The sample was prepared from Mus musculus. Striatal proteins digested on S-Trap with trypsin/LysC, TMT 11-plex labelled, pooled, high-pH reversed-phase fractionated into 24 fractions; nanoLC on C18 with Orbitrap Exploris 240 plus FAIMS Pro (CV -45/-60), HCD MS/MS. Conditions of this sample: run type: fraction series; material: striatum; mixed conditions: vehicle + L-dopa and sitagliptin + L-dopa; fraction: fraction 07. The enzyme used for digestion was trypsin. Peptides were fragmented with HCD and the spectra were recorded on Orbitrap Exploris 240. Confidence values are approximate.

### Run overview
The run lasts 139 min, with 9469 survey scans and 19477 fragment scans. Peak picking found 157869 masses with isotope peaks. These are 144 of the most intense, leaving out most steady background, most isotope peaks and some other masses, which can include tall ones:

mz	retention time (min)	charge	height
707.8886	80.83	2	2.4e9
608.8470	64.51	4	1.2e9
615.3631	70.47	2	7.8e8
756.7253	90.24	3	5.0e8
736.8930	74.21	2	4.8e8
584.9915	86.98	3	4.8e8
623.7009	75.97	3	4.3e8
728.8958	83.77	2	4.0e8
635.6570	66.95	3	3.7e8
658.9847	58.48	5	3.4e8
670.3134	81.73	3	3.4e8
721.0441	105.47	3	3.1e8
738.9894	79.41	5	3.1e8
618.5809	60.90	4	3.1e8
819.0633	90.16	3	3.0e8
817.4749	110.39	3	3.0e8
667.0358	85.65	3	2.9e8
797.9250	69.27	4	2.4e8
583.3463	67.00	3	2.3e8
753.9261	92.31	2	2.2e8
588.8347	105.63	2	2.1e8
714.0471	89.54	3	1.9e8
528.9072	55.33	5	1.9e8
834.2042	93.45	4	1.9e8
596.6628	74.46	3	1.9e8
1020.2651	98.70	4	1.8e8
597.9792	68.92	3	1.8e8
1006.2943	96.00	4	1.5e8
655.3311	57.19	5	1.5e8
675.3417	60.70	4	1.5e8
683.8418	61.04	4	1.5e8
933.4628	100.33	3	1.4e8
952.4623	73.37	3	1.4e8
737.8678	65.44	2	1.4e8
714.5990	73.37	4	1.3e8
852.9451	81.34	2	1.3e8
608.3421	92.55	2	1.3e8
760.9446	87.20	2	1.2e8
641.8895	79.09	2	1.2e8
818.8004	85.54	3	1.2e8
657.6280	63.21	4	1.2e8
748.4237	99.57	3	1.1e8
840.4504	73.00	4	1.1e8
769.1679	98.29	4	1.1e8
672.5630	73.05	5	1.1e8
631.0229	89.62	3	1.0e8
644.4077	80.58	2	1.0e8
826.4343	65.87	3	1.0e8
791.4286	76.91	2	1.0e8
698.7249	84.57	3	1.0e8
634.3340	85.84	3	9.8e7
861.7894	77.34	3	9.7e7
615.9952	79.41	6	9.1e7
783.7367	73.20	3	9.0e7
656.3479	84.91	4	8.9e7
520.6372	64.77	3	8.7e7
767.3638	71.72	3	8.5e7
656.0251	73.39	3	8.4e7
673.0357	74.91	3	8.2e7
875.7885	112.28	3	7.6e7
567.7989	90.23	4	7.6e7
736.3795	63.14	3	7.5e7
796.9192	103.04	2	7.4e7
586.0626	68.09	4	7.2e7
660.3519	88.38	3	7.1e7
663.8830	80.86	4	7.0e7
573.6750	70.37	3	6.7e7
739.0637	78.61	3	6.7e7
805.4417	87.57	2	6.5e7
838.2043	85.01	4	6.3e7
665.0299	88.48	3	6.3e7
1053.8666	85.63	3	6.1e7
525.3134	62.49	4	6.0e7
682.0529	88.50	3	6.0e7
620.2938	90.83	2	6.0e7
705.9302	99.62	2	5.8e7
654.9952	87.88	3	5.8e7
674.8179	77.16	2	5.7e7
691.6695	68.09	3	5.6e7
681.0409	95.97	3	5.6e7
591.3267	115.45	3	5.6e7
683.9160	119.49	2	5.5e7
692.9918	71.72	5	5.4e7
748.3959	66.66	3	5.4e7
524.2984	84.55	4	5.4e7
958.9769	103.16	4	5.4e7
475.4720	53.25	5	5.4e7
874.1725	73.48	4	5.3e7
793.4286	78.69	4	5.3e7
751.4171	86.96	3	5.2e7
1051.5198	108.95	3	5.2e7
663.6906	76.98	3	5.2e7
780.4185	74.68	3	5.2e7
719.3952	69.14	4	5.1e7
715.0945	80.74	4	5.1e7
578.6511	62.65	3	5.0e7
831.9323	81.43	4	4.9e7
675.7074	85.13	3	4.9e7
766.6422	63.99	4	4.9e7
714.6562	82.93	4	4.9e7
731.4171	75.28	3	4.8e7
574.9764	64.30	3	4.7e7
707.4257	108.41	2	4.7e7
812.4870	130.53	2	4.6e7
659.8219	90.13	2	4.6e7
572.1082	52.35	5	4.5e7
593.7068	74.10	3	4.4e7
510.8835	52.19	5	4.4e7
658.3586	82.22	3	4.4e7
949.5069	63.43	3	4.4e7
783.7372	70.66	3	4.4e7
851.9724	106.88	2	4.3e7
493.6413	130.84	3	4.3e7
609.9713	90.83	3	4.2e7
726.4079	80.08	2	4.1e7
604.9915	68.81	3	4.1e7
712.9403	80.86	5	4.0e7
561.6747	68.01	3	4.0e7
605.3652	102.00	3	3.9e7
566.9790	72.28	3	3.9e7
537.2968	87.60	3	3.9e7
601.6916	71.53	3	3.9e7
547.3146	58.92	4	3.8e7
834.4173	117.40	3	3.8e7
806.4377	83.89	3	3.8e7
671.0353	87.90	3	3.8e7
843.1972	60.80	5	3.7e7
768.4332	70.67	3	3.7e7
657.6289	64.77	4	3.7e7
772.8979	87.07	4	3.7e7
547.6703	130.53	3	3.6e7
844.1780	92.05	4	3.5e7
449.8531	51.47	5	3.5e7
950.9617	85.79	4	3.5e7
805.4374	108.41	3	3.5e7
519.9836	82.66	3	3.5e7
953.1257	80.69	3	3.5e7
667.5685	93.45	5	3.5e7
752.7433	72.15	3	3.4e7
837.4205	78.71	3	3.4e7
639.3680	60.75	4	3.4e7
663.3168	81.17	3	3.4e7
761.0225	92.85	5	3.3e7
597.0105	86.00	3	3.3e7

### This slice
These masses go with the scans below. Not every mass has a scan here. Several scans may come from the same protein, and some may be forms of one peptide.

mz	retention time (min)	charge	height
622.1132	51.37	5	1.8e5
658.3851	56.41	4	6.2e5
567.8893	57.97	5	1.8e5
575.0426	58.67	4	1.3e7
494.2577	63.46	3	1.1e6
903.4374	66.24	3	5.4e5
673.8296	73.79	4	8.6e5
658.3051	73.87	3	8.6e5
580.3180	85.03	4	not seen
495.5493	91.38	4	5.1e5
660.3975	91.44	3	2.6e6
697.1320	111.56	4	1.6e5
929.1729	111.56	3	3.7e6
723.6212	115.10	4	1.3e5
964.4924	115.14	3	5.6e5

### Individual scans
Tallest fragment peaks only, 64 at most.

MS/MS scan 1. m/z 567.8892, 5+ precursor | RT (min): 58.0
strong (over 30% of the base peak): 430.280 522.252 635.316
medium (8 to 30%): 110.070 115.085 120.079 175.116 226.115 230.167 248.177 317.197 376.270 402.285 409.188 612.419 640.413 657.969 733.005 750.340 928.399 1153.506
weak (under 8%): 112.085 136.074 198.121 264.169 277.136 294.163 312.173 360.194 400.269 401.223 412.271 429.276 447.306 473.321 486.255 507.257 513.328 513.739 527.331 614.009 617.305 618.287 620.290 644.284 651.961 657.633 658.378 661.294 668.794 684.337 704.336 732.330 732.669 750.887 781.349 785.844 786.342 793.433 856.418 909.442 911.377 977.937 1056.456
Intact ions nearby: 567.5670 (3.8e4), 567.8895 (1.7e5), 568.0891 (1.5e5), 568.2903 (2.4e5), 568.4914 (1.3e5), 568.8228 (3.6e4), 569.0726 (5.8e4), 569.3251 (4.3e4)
Best hit: [TMT6plex]-SIPIPQPFRPADEDHRN[Deamidated]QFGQR (confidence 99%)
Fragment matches:
m/z 175.116: y1 +R
m/z 360.194: y3 +GQ
m/z 507.257: y4 +F
m/z 635.316: y5 +Q
m/z 750.340: y6 +N[Deamidated]
m/z 522.252: y8++ +HR
m/z 644.284: y10++ +ED
m/z 785.844: y13++ +PAD
m/z 657.633: y16+++ +PFR
m/z 732.669: y18+++ +PQ
m/z 317.197: b1 +[TMT6plex]-S
m/z 430.280: b2 +I
m/z 527.331: b3 +P
m/z 640.413: b4 +I
m/z 618.287: y5-NH3
m/z 513.739: y8-NH3++
m/z 412.271: b2-H2O
m/z 402.285: a2
m/z 612.419: a4
m/z 198.121: internal-PQ-CO
m/z 226.115: internal-PQ
m/z 294.163: internal-HR
m/z 401.223: internal-PFR
m/z 409.188: internal-DHR
m/z 684.337: internal-PFRPAD
m/z 110.070: immonium H
m/z 112.085: immonium R-NH3
m/z 120.079: immonium F
m/z 230.167: intact tag

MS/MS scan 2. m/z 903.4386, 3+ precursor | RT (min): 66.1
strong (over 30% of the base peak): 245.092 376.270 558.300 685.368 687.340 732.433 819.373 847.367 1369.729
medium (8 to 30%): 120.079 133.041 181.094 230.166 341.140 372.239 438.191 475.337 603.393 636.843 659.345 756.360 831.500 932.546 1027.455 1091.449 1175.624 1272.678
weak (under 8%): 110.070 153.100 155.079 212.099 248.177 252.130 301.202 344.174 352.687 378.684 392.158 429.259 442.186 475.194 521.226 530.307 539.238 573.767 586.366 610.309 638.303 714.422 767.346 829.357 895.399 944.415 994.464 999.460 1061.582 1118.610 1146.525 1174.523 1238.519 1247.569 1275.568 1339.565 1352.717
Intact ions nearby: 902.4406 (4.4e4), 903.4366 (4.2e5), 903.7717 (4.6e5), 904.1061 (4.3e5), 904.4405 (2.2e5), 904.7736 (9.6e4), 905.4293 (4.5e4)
Best hit: [TMT6plex]-AAGEEC[Carbamidomethyl]PM[Oxidation]FTPPGGETVEQVK[TMT6plex] (confidence 99%)
Fragment matches:
m/z 376.270: y1 +K[TMT6plex]
m/z 475.337: y2 +V
m/z 603.393: y3 +Q
m/z 732.433: y4 +E
m/z 831.500: y5 +V
m/z 932.546: y6 +T
m/z 1061.582: y7 +E
m/z 1118.610: y8 +G
m/z 1175.624: y9 +G
m/z 1272.678: y10 +P
m/z 636.843: y10++
m/z 1369.729: y11 +P
m/z 685.368: y11++
m/z 301.202: b1 +[TMT6plex]-A
m/z 372.239: b2 +A
m/z 429.259: b3 +G
m/z 558.300: b4 +E
m/z 687.340: b5 +E
m/z 847.367: b6 +C[Carbamidomethyl]
m/z 944.415: b7 +P
m/z 1091.449: b8 +M[Oxidation]
m/z 1238.519: b9 +F
m/z 1339.565: b10 +T
m/z 586.366: y3-NH3
m/z 714.422: y4-H2O
m/z 829.357: b6-H2O
m/z 1027.455: b8-CH4SO
m/z 1174.523: b9-CH4SO
m/z 1275.568: b10-CH4SO
m/z 530.307: a4
m/z 659.345: a5
m/z 819.373: a6
m/z 155.079: internal-PG
m/z 212.099: internal-PGG
m/z 245.092: internal-PM[Oxidation]
m/z 252.130: internal-PPG
m/z 341.140: internal-PGGE
m/z 392.158: internal-PM[Oxidation]F
m/z 438.191: internal-PPGGE
m/z 442.186: internal-PGGET
m/z 539.238: internal-PPGGET
m/z 120.079: immonium F
m/z 133.041: immonium C(cam)
m/z 230.166: intact tag

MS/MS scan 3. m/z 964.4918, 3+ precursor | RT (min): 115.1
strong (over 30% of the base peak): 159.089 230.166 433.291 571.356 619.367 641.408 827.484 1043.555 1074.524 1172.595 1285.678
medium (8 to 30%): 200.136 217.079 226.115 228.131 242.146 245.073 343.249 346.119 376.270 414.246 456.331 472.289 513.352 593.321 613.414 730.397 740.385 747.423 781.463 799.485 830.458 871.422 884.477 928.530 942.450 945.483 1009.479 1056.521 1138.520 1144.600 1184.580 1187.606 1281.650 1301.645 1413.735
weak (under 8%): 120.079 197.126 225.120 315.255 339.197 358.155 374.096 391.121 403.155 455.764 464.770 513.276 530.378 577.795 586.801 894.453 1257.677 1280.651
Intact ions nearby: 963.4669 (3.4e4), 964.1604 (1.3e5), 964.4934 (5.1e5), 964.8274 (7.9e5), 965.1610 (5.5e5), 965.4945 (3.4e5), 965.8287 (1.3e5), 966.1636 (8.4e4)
Best hit: [TMT6plex]-LIGQWTDELQLNIEDM[Oxidation]QWGK[TMT6plex] (confidence 99%)
Fragment matches:
m/z 376.270: y1 +K[TMT6plex]
m/z 433.291: y2 +G
m/z 619.367: y3 +W
m/z 747.423: y4 +Q
m/z 894.453: y5 +M[Oxidation]
m/z 1009.479: y6 +D
m/z 1138.520: y7 +E
m/z 343.249: b1 +[TMT6plex]-L
m/z 456.331: b2 +I
m/z 513.352: b3 +G
m/z 641.408: b4 +Q
m/z 827.484: b5 +W
m/z 928.530: b6 +T
m/z 1043.555: b7 +D
m/z 1172.595: b8 +E
m/z 1285.678: b9 +L
m/z 1413.735: b10 +Q
m/z 730.397: y4-NH3
m/z 830.458: y5-CH4SO
m/z 945.483: y6-CH4SO
m/z 1074.524: y7-CH4SO
m/z 1187.606: y8-CH4SO
m/z 1301.645: y9-CH4SO
m/z 315.255: a1
m/z 613.414: a4
m/z 799.485: a5
m/z 1144.600: a8
m/z 1257.677: a9
m/z 200.136: internal-LN-CO
m/z 217.079: internal-TD
m/z 228.131: internal-LN
m/z 242.146: internal-LQ
m/z 245.073: internal-DE
m/z 346.119: internal-TDE
m/z 358.155: internal-DEL
m/z 391.121: internal-DM[Oxidation]Q
m/z 403.155: internal-WTD
m/z 159.089: immonium W
m/z 230.166: intact tag

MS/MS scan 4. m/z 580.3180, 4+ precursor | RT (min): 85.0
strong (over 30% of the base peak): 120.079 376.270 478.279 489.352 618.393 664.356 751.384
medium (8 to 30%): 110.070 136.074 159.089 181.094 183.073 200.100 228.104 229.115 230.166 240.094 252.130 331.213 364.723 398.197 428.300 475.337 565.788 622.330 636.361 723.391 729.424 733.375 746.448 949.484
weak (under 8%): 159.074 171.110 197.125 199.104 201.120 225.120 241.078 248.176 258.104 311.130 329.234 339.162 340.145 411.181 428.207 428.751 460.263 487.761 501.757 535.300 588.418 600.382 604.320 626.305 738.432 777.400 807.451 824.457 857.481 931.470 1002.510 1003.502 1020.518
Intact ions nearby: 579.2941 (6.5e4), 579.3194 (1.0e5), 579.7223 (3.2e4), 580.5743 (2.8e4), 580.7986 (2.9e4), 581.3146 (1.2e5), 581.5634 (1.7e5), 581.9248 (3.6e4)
Best hit: [TMT6plex]-VVPPDSFQAQAM[Oxidation]VDIVK[TMT6plex] (confidence 90%)
Fragment matches:
m/z 376.270: y1 +K[TMT6plex]
m/z 475.337: y2 +V
m/z 588.418: y3 +I
m/z 329.234: b1 +[TMT6plex]-V
m/z 428.300: b2 +V
m/z 824.457: b6
m/z 120.079: immonium F
m/z 230.166: intact tag

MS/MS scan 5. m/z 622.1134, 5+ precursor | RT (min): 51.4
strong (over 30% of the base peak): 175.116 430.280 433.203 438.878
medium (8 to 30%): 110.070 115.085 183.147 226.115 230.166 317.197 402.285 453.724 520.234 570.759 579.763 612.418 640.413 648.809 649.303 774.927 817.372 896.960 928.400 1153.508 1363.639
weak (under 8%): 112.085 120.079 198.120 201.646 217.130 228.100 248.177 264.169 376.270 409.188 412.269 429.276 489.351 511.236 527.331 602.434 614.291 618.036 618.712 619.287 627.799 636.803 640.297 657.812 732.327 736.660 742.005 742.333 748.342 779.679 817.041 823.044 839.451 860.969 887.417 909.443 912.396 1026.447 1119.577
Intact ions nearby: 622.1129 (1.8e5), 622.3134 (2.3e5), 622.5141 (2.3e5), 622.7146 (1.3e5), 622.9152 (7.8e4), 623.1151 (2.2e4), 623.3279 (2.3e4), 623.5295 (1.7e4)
Compared with scan 1, this peptide measures about 271.12 Da heavier. Shared peaks include that scan's b1, b2, b3, b4 and y1. Shifted by that mass, divided by the ion's charge: scan 1's y8++ to 657.812 (y10++ here), y18+++ to 823.044 (y20+++ here).
Best hit: [TMT6plex]-SIPIPQPFRPADEDHRN[Deamidated]QFGQRDR (confidence 85%)
Fragment matches:
m/z 175.116: y1 +R
m/z 453.724: y7++
m/z 511.236: y8++ +N[Deamidated]
m/z 657.812: y10++ +HR
m/z 438.878: y10+++
m/z 520.234: y12+++ +ED
m/z 823.044: y20+++
m/z 317.197: b1 +[TMT6plex]-S
m/z 430.280: b2 +I
m/z 527.331: b3 +P
m/z 640.413: b4 +I
m/z 774.927: b12++
m/z 839.451: b13++ +E
m/z 896.960: b14++ +D
m/z 614.291: y5-NH3
m/z 648.809: y10-H2O++
m/z 649.303: y10-NH3++
m/z 912.396: y15-H2O++
m/z 412.269: b2-H2O
m/z 402.285: a2
m/z 612.418: a4
m/z 618.712: precursor-NH3^5
m/z 198.120: internal-PQ-CO
m/z 226.115: internal-PQ
m/z 409.188: internal-DHR
m/z 110.070: immonium H
m/z 112.085: immonium R-NH3
m/z 120.079: immonium F
m/z 230.166: intact tag

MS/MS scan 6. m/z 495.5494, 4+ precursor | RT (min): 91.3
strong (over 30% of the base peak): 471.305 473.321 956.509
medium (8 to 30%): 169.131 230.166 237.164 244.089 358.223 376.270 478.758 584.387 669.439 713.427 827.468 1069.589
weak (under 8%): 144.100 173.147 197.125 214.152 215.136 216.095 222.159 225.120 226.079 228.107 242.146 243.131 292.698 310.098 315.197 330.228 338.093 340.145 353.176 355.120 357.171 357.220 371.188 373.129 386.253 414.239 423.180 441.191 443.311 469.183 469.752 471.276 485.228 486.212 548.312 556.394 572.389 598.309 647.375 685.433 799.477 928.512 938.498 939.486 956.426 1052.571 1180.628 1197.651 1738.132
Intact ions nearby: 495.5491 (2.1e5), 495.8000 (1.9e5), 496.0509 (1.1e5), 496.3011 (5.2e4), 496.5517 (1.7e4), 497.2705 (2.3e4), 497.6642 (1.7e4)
Best hit: [TMT6plex]-QILENELQIPVPK[TMT6plex] (confidence 99%)
Fragment matches:
m/z 376.270: y1 +K[TMT6plex]
m/z 473.321: y2 +P
m/z 237.164: y2++
m/z 572.389: y3 +V
m/z 669.439: y4 +P
m/z 358.223: b1 +[TMT6plex]-Q
m/z 471.305: b2 +I
m/z 584.387: b3 +L
m/z 713.427: b4 +E
m/z 827.468: b5 +N
m/z 956.509: b6 +E
m/z 1069.589: b7 +L
m/z 1197.651: b8 +Q
m/z 938.498: b6-H2O
m/z 939.486: b6-NH3
m/z 1052.571: b7-NH3
m/z 1180.628: b8-NH3
m/z 330.228: a1
m/z 443.311: a2
m/z 556.394: a3
m/z 685.433: a4
m/z 799.477: a5
m/z 928.512: a6
m/z 169.131: internal-PV-CO
m/z 197.125: internal-PV
m/z 214.152: internal-LQ-CO
m/z 215.136: internal-LE-CO
m/z 216.095: internal-EN-CO
m/z 225.120: internal-LE-H2O
m/z 226.079: internal-EN-H2O
m/z 242.146: internal-LQ
m/z 243.131: internal-LE
m/z 244.089: internal-EN
m/z 353.176: internal-ELQ-H2O
m/z 355.120: internal-ENE-H2O
m/z 357.171: internal-LEN
m/z 371.188: internal-ELQ
m/z 373.129: internal-ENE
m/z 485.228: internal-NELQ
m/z 486.212: internal-LENE
m/z 230.166: intact tag

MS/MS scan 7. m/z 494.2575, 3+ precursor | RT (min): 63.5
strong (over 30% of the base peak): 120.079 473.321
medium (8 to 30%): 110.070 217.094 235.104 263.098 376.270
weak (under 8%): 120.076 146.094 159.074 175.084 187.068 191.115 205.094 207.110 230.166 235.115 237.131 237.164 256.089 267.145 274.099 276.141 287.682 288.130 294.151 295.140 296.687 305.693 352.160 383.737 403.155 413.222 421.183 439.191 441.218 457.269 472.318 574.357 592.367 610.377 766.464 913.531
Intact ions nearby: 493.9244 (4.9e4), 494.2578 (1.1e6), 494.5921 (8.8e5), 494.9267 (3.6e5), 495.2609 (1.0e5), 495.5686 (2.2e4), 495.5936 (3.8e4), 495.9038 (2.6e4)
Best hit: none found

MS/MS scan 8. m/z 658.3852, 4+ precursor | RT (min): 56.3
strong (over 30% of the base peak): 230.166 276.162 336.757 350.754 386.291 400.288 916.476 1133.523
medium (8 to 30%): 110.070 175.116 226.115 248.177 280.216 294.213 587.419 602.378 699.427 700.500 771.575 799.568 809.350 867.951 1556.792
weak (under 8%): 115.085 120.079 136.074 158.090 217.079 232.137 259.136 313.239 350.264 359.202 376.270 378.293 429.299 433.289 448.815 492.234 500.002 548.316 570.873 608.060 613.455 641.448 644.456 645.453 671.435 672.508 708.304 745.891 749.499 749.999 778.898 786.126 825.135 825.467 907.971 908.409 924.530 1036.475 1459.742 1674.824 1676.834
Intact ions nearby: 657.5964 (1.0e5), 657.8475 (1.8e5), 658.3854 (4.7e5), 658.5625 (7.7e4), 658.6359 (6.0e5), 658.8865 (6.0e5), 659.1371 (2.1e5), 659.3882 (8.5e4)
Best hit: [TMT6plex]-K[TMT6plex]LVPPFK[TMT6plex]PQVTSETDTR (confidence 99%)
Fragment matches:
m/z 175.116: y1 +R
m/z 276.162: y2 +T
m/z 492.234: y4 +TD
m/z 708.304: y6 +SE
m/z 809.350: y7 +T
m/z 1036.475: y9 +QV
m/z 1133.523: y10 +P
m/z 745.891: y11++ +K[TMT6plex]
m/z 867.951: y13++ +PF
m/z 916.476: y14++ +P
m/z 587.419: b1 +[TMT6plex]-K[TMT6plex]
m/z 294.213: b1++
m/z 700.500: b2 +L
m/z 350.754: b2++
m/z 799.568: b3 +V
m/z 400.288: b3++
m/z 448.815: b4++ +P
m/z 570.873: b6++ +PF
m/z 749.499: b7++ +K[TMT6plex]
m/z 500.002: b7+++
m/z 608.060: b10+++ +PQV
m/z 158.090: y1-NH3
m/z 259.136: y2-NH3
m/z 907.971: y14-NH3++
m/z 672.508: a2
m/z 771.575: a3
m/z 217.079: internal-SE
m/z 226.115: internal-PQ
m/z 602.378: internal-PFK[TMT6plex]
m/z 699.427: internal-PPFK[TMT6plex]
m/z 924.530: internal-PPFK[TMT6plex]PQ
m/z 120.079: immonium F
m/z 230.166: intact tag
m/z 749.999: b7++ isotope

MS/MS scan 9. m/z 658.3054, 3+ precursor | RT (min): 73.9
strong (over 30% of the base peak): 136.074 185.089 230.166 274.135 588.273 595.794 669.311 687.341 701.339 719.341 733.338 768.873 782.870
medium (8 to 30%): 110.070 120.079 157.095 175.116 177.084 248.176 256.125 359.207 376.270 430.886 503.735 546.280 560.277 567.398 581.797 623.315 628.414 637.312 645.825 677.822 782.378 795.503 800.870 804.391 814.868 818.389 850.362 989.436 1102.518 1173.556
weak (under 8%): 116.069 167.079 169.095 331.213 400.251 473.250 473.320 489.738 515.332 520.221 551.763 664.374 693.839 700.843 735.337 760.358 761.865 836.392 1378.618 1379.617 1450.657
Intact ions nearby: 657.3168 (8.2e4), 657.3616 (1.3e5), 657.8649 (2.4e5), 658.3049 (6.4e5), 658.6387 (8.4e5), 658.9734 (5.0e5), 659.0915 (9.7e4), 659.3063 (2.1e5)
Best hit: [TMT6plex]-ENDFDRLAM[Oxidation]QYAPSA (confidence 99%)
Fragment matches:
m/z 177.084: y2 +SA
m/z 274.135: y3 +P
m/z 359.207: b1 +[TMT6plex]-E
m/z 473.250: b2 +N
m/z 588.273: b3 +D
m/z 735.337: b4 +F
m/z 850.362: b5 +D
m/z 503.735: b6++ +R
m/z 560.277: b7++ +L
m/z 595.794: b8++ +A
m/z 669.311: b9++ +M[Oxidation]
m/z 733.338: b10++ +Q
m/z 814.868: b11++ +Y
m/z 256.125: y3-H2O
m/z 989.436: b6-NH3
m/z 1102.518: b7-NH3
m/z 551.763: b7-NH3++
m/z 1173.556: b8-NH3
m/z 331.213: a1
m/z 157.095: internal-PS-CO
m/z 167.079: internal-PS-H2O
m/z 169.095: internal-AP
m/z 185.089: internal-PS
m/z 120.079: immonium F
m/z 136.074: immonium Y
m/z 230.166: intact tag

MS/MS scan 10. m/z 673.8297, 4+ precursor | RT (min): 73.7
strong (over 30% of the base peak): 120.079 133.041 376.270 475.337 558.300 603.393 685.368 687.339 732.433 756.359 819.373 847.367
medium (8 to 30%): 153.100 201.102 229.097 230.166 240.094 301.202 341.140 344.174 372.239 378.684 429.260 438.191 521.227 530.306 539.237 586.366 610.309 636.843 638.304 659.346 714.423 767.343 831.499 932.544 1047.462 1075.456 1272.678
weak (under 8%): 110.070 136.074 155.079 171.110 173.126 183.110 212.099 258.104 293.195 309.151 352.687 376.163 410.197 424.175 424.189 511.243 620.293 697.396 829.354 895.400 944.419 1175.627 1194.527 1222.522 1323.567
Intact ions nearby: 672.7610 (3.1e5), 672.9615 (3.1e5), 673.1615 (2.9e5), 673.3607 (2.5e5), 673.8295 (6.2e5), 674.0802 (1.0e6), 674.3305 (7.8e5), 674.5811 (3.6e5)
Against scan 2, this peptide measures about 16.00 Da lighter. The peaks in common include that scan's y3, y4, y5, y6, y9, y10, y10++ and y11++. Shifted by that mass: scan 2's b8 to 1075.456, b9 to 1222.522, b10 to 1323.567.
Best hit: [TMT6plex]-AAGEEC[Carbamidomethyl]PMFTPPGGETVEQVK[TMT6plex] (confidence 99%)
Fragment matches:
m/z 376.270: y1 +K[TMT6plex]
m/z 475.337: y2 +V
m/z 603.393: y3 +Q
m/z 732.433: y4 +E
m/z 831.499: y5 +V
m/z 932.544: y6 +T
m/z 1175.627: y9 +GGE
m/z 1272.678: y10 +P
m/z 636.843: y10++
m/z 685.368: y11++ +P
m/z 301.202: b1 +[TMT6plex]-A
m/z 372.239: b2 +A
m/z 429.260: b3 +G
m/z 558.300: b4 +E
m/z 687.339: b5 +E
m/z 847.367: b6 +C[Carbamidomethyl]
m/z 944.419: b7 +P
m/z 1075.456: b8 +M
m/z 1222.522: b9 +F
m/z 1323.567: b10 +T
m/z 586.366: y3-NH3
m/z 714.423: y4-H2O
m/z 829.354: b6-H2O
m/z 530.306: a4
m/z 659.346: a5
m/z 819.373: a6
m/z 1047.462: a8
m/z 1194.527: a9
m/z 155.079: internal-PG
m/z 201.102: internal-PM-CO
m/z 212.099: internal-PGG
m/z 229.097: internal-PM
m/z 240.094: internal-EQ-H2O
m/z 258.104: internal-EQ
m/z 309.151: internal-PPGG
m/z 341.140: internal-PGGE
m/z 376.163: internal-PMF
m/z 438.191: internal-PPGGE
m/z 539.237: internal-PPGGET
m/z 120.079: immonium F
m/z 133.041: immonium C(cam)
m/z 230.166: intact tag

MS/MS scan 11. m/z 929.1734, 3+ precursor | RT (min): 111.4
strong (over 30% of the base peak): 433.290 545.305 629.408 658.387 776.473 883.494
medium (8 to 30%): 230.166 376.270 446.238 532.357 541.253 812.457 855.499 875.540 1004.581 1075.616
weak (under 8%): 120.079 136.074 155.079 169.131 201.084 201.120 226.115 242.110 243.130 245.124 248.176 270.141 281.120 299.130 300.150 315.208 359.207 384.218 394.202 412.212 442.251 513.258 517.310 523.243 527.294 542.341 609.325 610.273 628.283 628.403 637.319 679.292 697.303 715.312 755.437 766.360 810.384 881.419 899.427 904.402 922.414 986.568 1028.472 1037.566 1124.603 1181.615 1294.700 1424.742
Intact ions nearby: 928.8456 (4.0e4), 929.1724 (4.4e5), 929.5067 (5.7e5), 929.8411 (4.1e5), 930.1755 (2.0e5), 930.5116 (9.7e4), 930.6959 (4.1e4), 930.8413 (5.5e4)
Best hit: [TMT6plex]-ESVLPGAPGSGLESSLAEVFPVGK[TMT6plex] (confidence 99%)
Fragment matches:
m/z 376.270: y1 +K[TMT6plex]
m/z 433.290: y2 +G
m/z 532.357: y3 +V
m/z 629.408: y4 +P
m/z 315.208: y4++
m/z 776.473: y5 +F
m/z 875.540: y6 +V
m/z 1004.581: y7 +E
m/z 1075.616: y8 +A
m/z 359.207: b1 +[TMT6plex]-E
m/z 446.238: b2 +S
m/z 545.305: b3 +V
m/z 658.387: b4 +L
m/z 755.437: b5 +P
m/z 812.457: b6 +G
m/z 883.494: b7 +A
m/z 1037.566: b9 +PG
m/z 1124.603: b10 +S
m/z 1181.615: b11 +G
m/z 1294.700: b12 +L
m/z 986.568: y7-H2O
m/z 527.294: b3-H2O
m/z 517.310: a3
m/z 855.499: a7
m/z 155.079: internal-PG
m/z 201.084: internal-AE
m/z 201.120: internal-SL
m/z 226.115: internal-PGA
m/z 242.110: internal-PGS
m/z 243.130: internal-LE
m/z 245.124: internal-FP
m/z 299.130: internal-PGSG
m/z 300.150: internal-GLE
m/z 412.212: internal-PGSGL
m/z 541.253: internal-PGSGLE
m/z 120.079: immonium F
m/z 230.166: intact tag

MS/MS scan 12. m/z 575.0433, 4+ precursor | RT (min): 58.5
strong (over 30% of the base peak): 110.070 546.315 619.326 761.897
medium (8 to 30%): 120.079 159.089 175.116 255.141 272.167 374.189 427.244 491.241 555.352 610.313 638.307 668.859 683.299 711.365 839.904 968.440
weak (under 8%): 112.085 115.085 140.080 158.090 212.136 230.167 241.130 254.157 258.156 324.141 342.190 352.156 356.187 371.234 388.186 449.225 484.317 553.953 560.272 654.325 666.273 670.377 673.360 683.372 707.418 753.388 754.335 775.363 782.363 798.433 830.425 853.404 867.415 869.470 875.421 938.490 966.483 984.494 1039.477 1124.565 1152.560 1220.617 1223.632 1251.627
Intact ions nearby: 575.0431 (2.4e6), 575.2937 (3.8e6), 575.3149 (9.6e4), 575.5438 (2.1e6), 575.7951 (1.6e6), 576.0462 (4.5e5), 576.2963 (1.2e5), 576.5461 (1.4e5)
Best hit: [TMT6plex]-M[Oxidation]GGFHWVPRDAQDALVPR (confidence 99%)
Fragment matches:
m/z 175.116: y1 +R
m/z 272.167: y2 +P
m/z 371.234: y3 +V
m/z 484.317: y4 +L
m/z 555.352: y5 +A
m/z 670.377: y6 +D
m/z 798.433: y7 +Q
m/z 869.470: y8 +A
m/z 984.494: y9 +D
m/z 619.326: y11++ +PR
m/z 668.859: y12++ +V
m/z 761.897: y13++ +W
m/z 830.425: y14++ +H
m/z 553.953: y14+++
m/z 491.241: b3 +[TMT6plex]-M[Oxidation]GG
m/z 638.307: b4 +F
m/z 775.363: b5 +H
m/z 388.186: b5++
m/z 158.090: y1-NH3
m/z 254.157: y2-H2O
m/z 255.141: y2-NH3
m/z 966.483: y9-H2O
m/z 1220.617: y11-NH3
m/z 753.388: y13-NH3++
m/z 427.244: b3-CH4SO
m/z 711.365: b5-CH4SO
m/z 610.313: a4
m/z 324.141: internal-HW
m/z 683.299: internal-PRDAQD
m/z 110.070: immonium H
m/z 112.085: immonium R-NH3
m/z 120.079: immonium F
m/z 159.089: immonium W
m/z 230.167: intact tag

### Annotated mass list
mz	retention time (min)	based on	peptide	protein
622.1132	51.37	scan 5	[TMT6plex]-SIPIPQPFRPADEDHRN[Deamidated]QFGQRDR	Braf
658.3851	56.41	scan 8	[TMT6plex]-K[TMT6plex]LVPPFK[TMT6plex]PQVTSETDTR	Akt3
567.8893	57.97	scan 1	[TMT6plex]-SIPIPQPFRPADEDHRN[Deamidated]QFGQR	Braf
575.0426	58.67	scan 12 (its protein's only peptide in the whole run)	[TMT6plex]-M[Oxidation]GGFHWVPRDAQDALVPR	Tceal3 (or a close relative) (rests on one peptide)
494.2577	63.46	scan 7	unassigned	-
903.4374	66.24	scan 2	[TMT6plex]-AAGEEC[Carbamidomethyl]PM[Oxidation]FTPPGGETVEQVK[TMT6plex]	Tigar
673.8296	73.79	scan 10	[TMT6plex]-AAGEEC[Carbamidomethyl]PMFTPPGGETVEQVK[TMT6plex]	Tigar
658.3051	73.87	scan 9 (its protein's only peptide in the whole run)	[TMT6plex]-ENDFDRLAM[Oxidation]QYAPSA	Cope (rests on one peptide)
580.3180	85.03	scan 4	[TMT6plex]-VVPPDSFQAQAM[Oxidation]VDIVK[TMT6plex]	Grm7
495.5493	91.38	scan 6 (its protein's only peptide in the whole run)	[TMT6plex]-QILENELQIPVPK[TMT6plex]	Faf1 (rests on one peptide)
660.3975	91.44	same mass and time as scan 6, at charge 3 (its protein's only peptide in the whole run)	[TMT6plex]-QILENELQIPVPK[TMT6plex]	Faf1 (rests on one peptide)
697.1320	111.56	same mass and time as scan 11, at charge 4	[TMT6plex]-ESVLPGAPGSGLESSLAEVFPVGK[TMT6plex]	Tigar
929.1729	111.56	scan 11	[TMT6plex]-ESVLPGAPGSGLESSLAEVFPVGK[TMT6plex]	Tigar
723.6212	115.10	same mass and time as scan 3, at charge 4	[TMT6plex]-LIGQWTDELQLNIEDM[Oxidation]QWGK[TMT6plex]	Grm7
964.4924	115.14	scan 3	[TMT6plex]-LIGQWTDELQLNIEDM[Oxidation]QWGK[TMT6plex]	Grm7

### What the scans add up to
- Scans 1 and 5: 2 peptides of Serine/threonine-protein kinase B-raf (Braf, P28028). These scans cover residues 322-345 of its 751 residues.
- Scans 2, 10 and 11: 2 peptides of Fructose-2,6-bisphosphatase TIGAR (Tigar, Q8BZA9). These scans cover residues 109-129 and 151-174 of its 269 residues.
- Scans 3 and 4: 2 peptides of Metabotropic glutamate receptor 7 (Grm7, Q68ED2). These scans cover residues 198-214 and 494-513 of its 915 residues.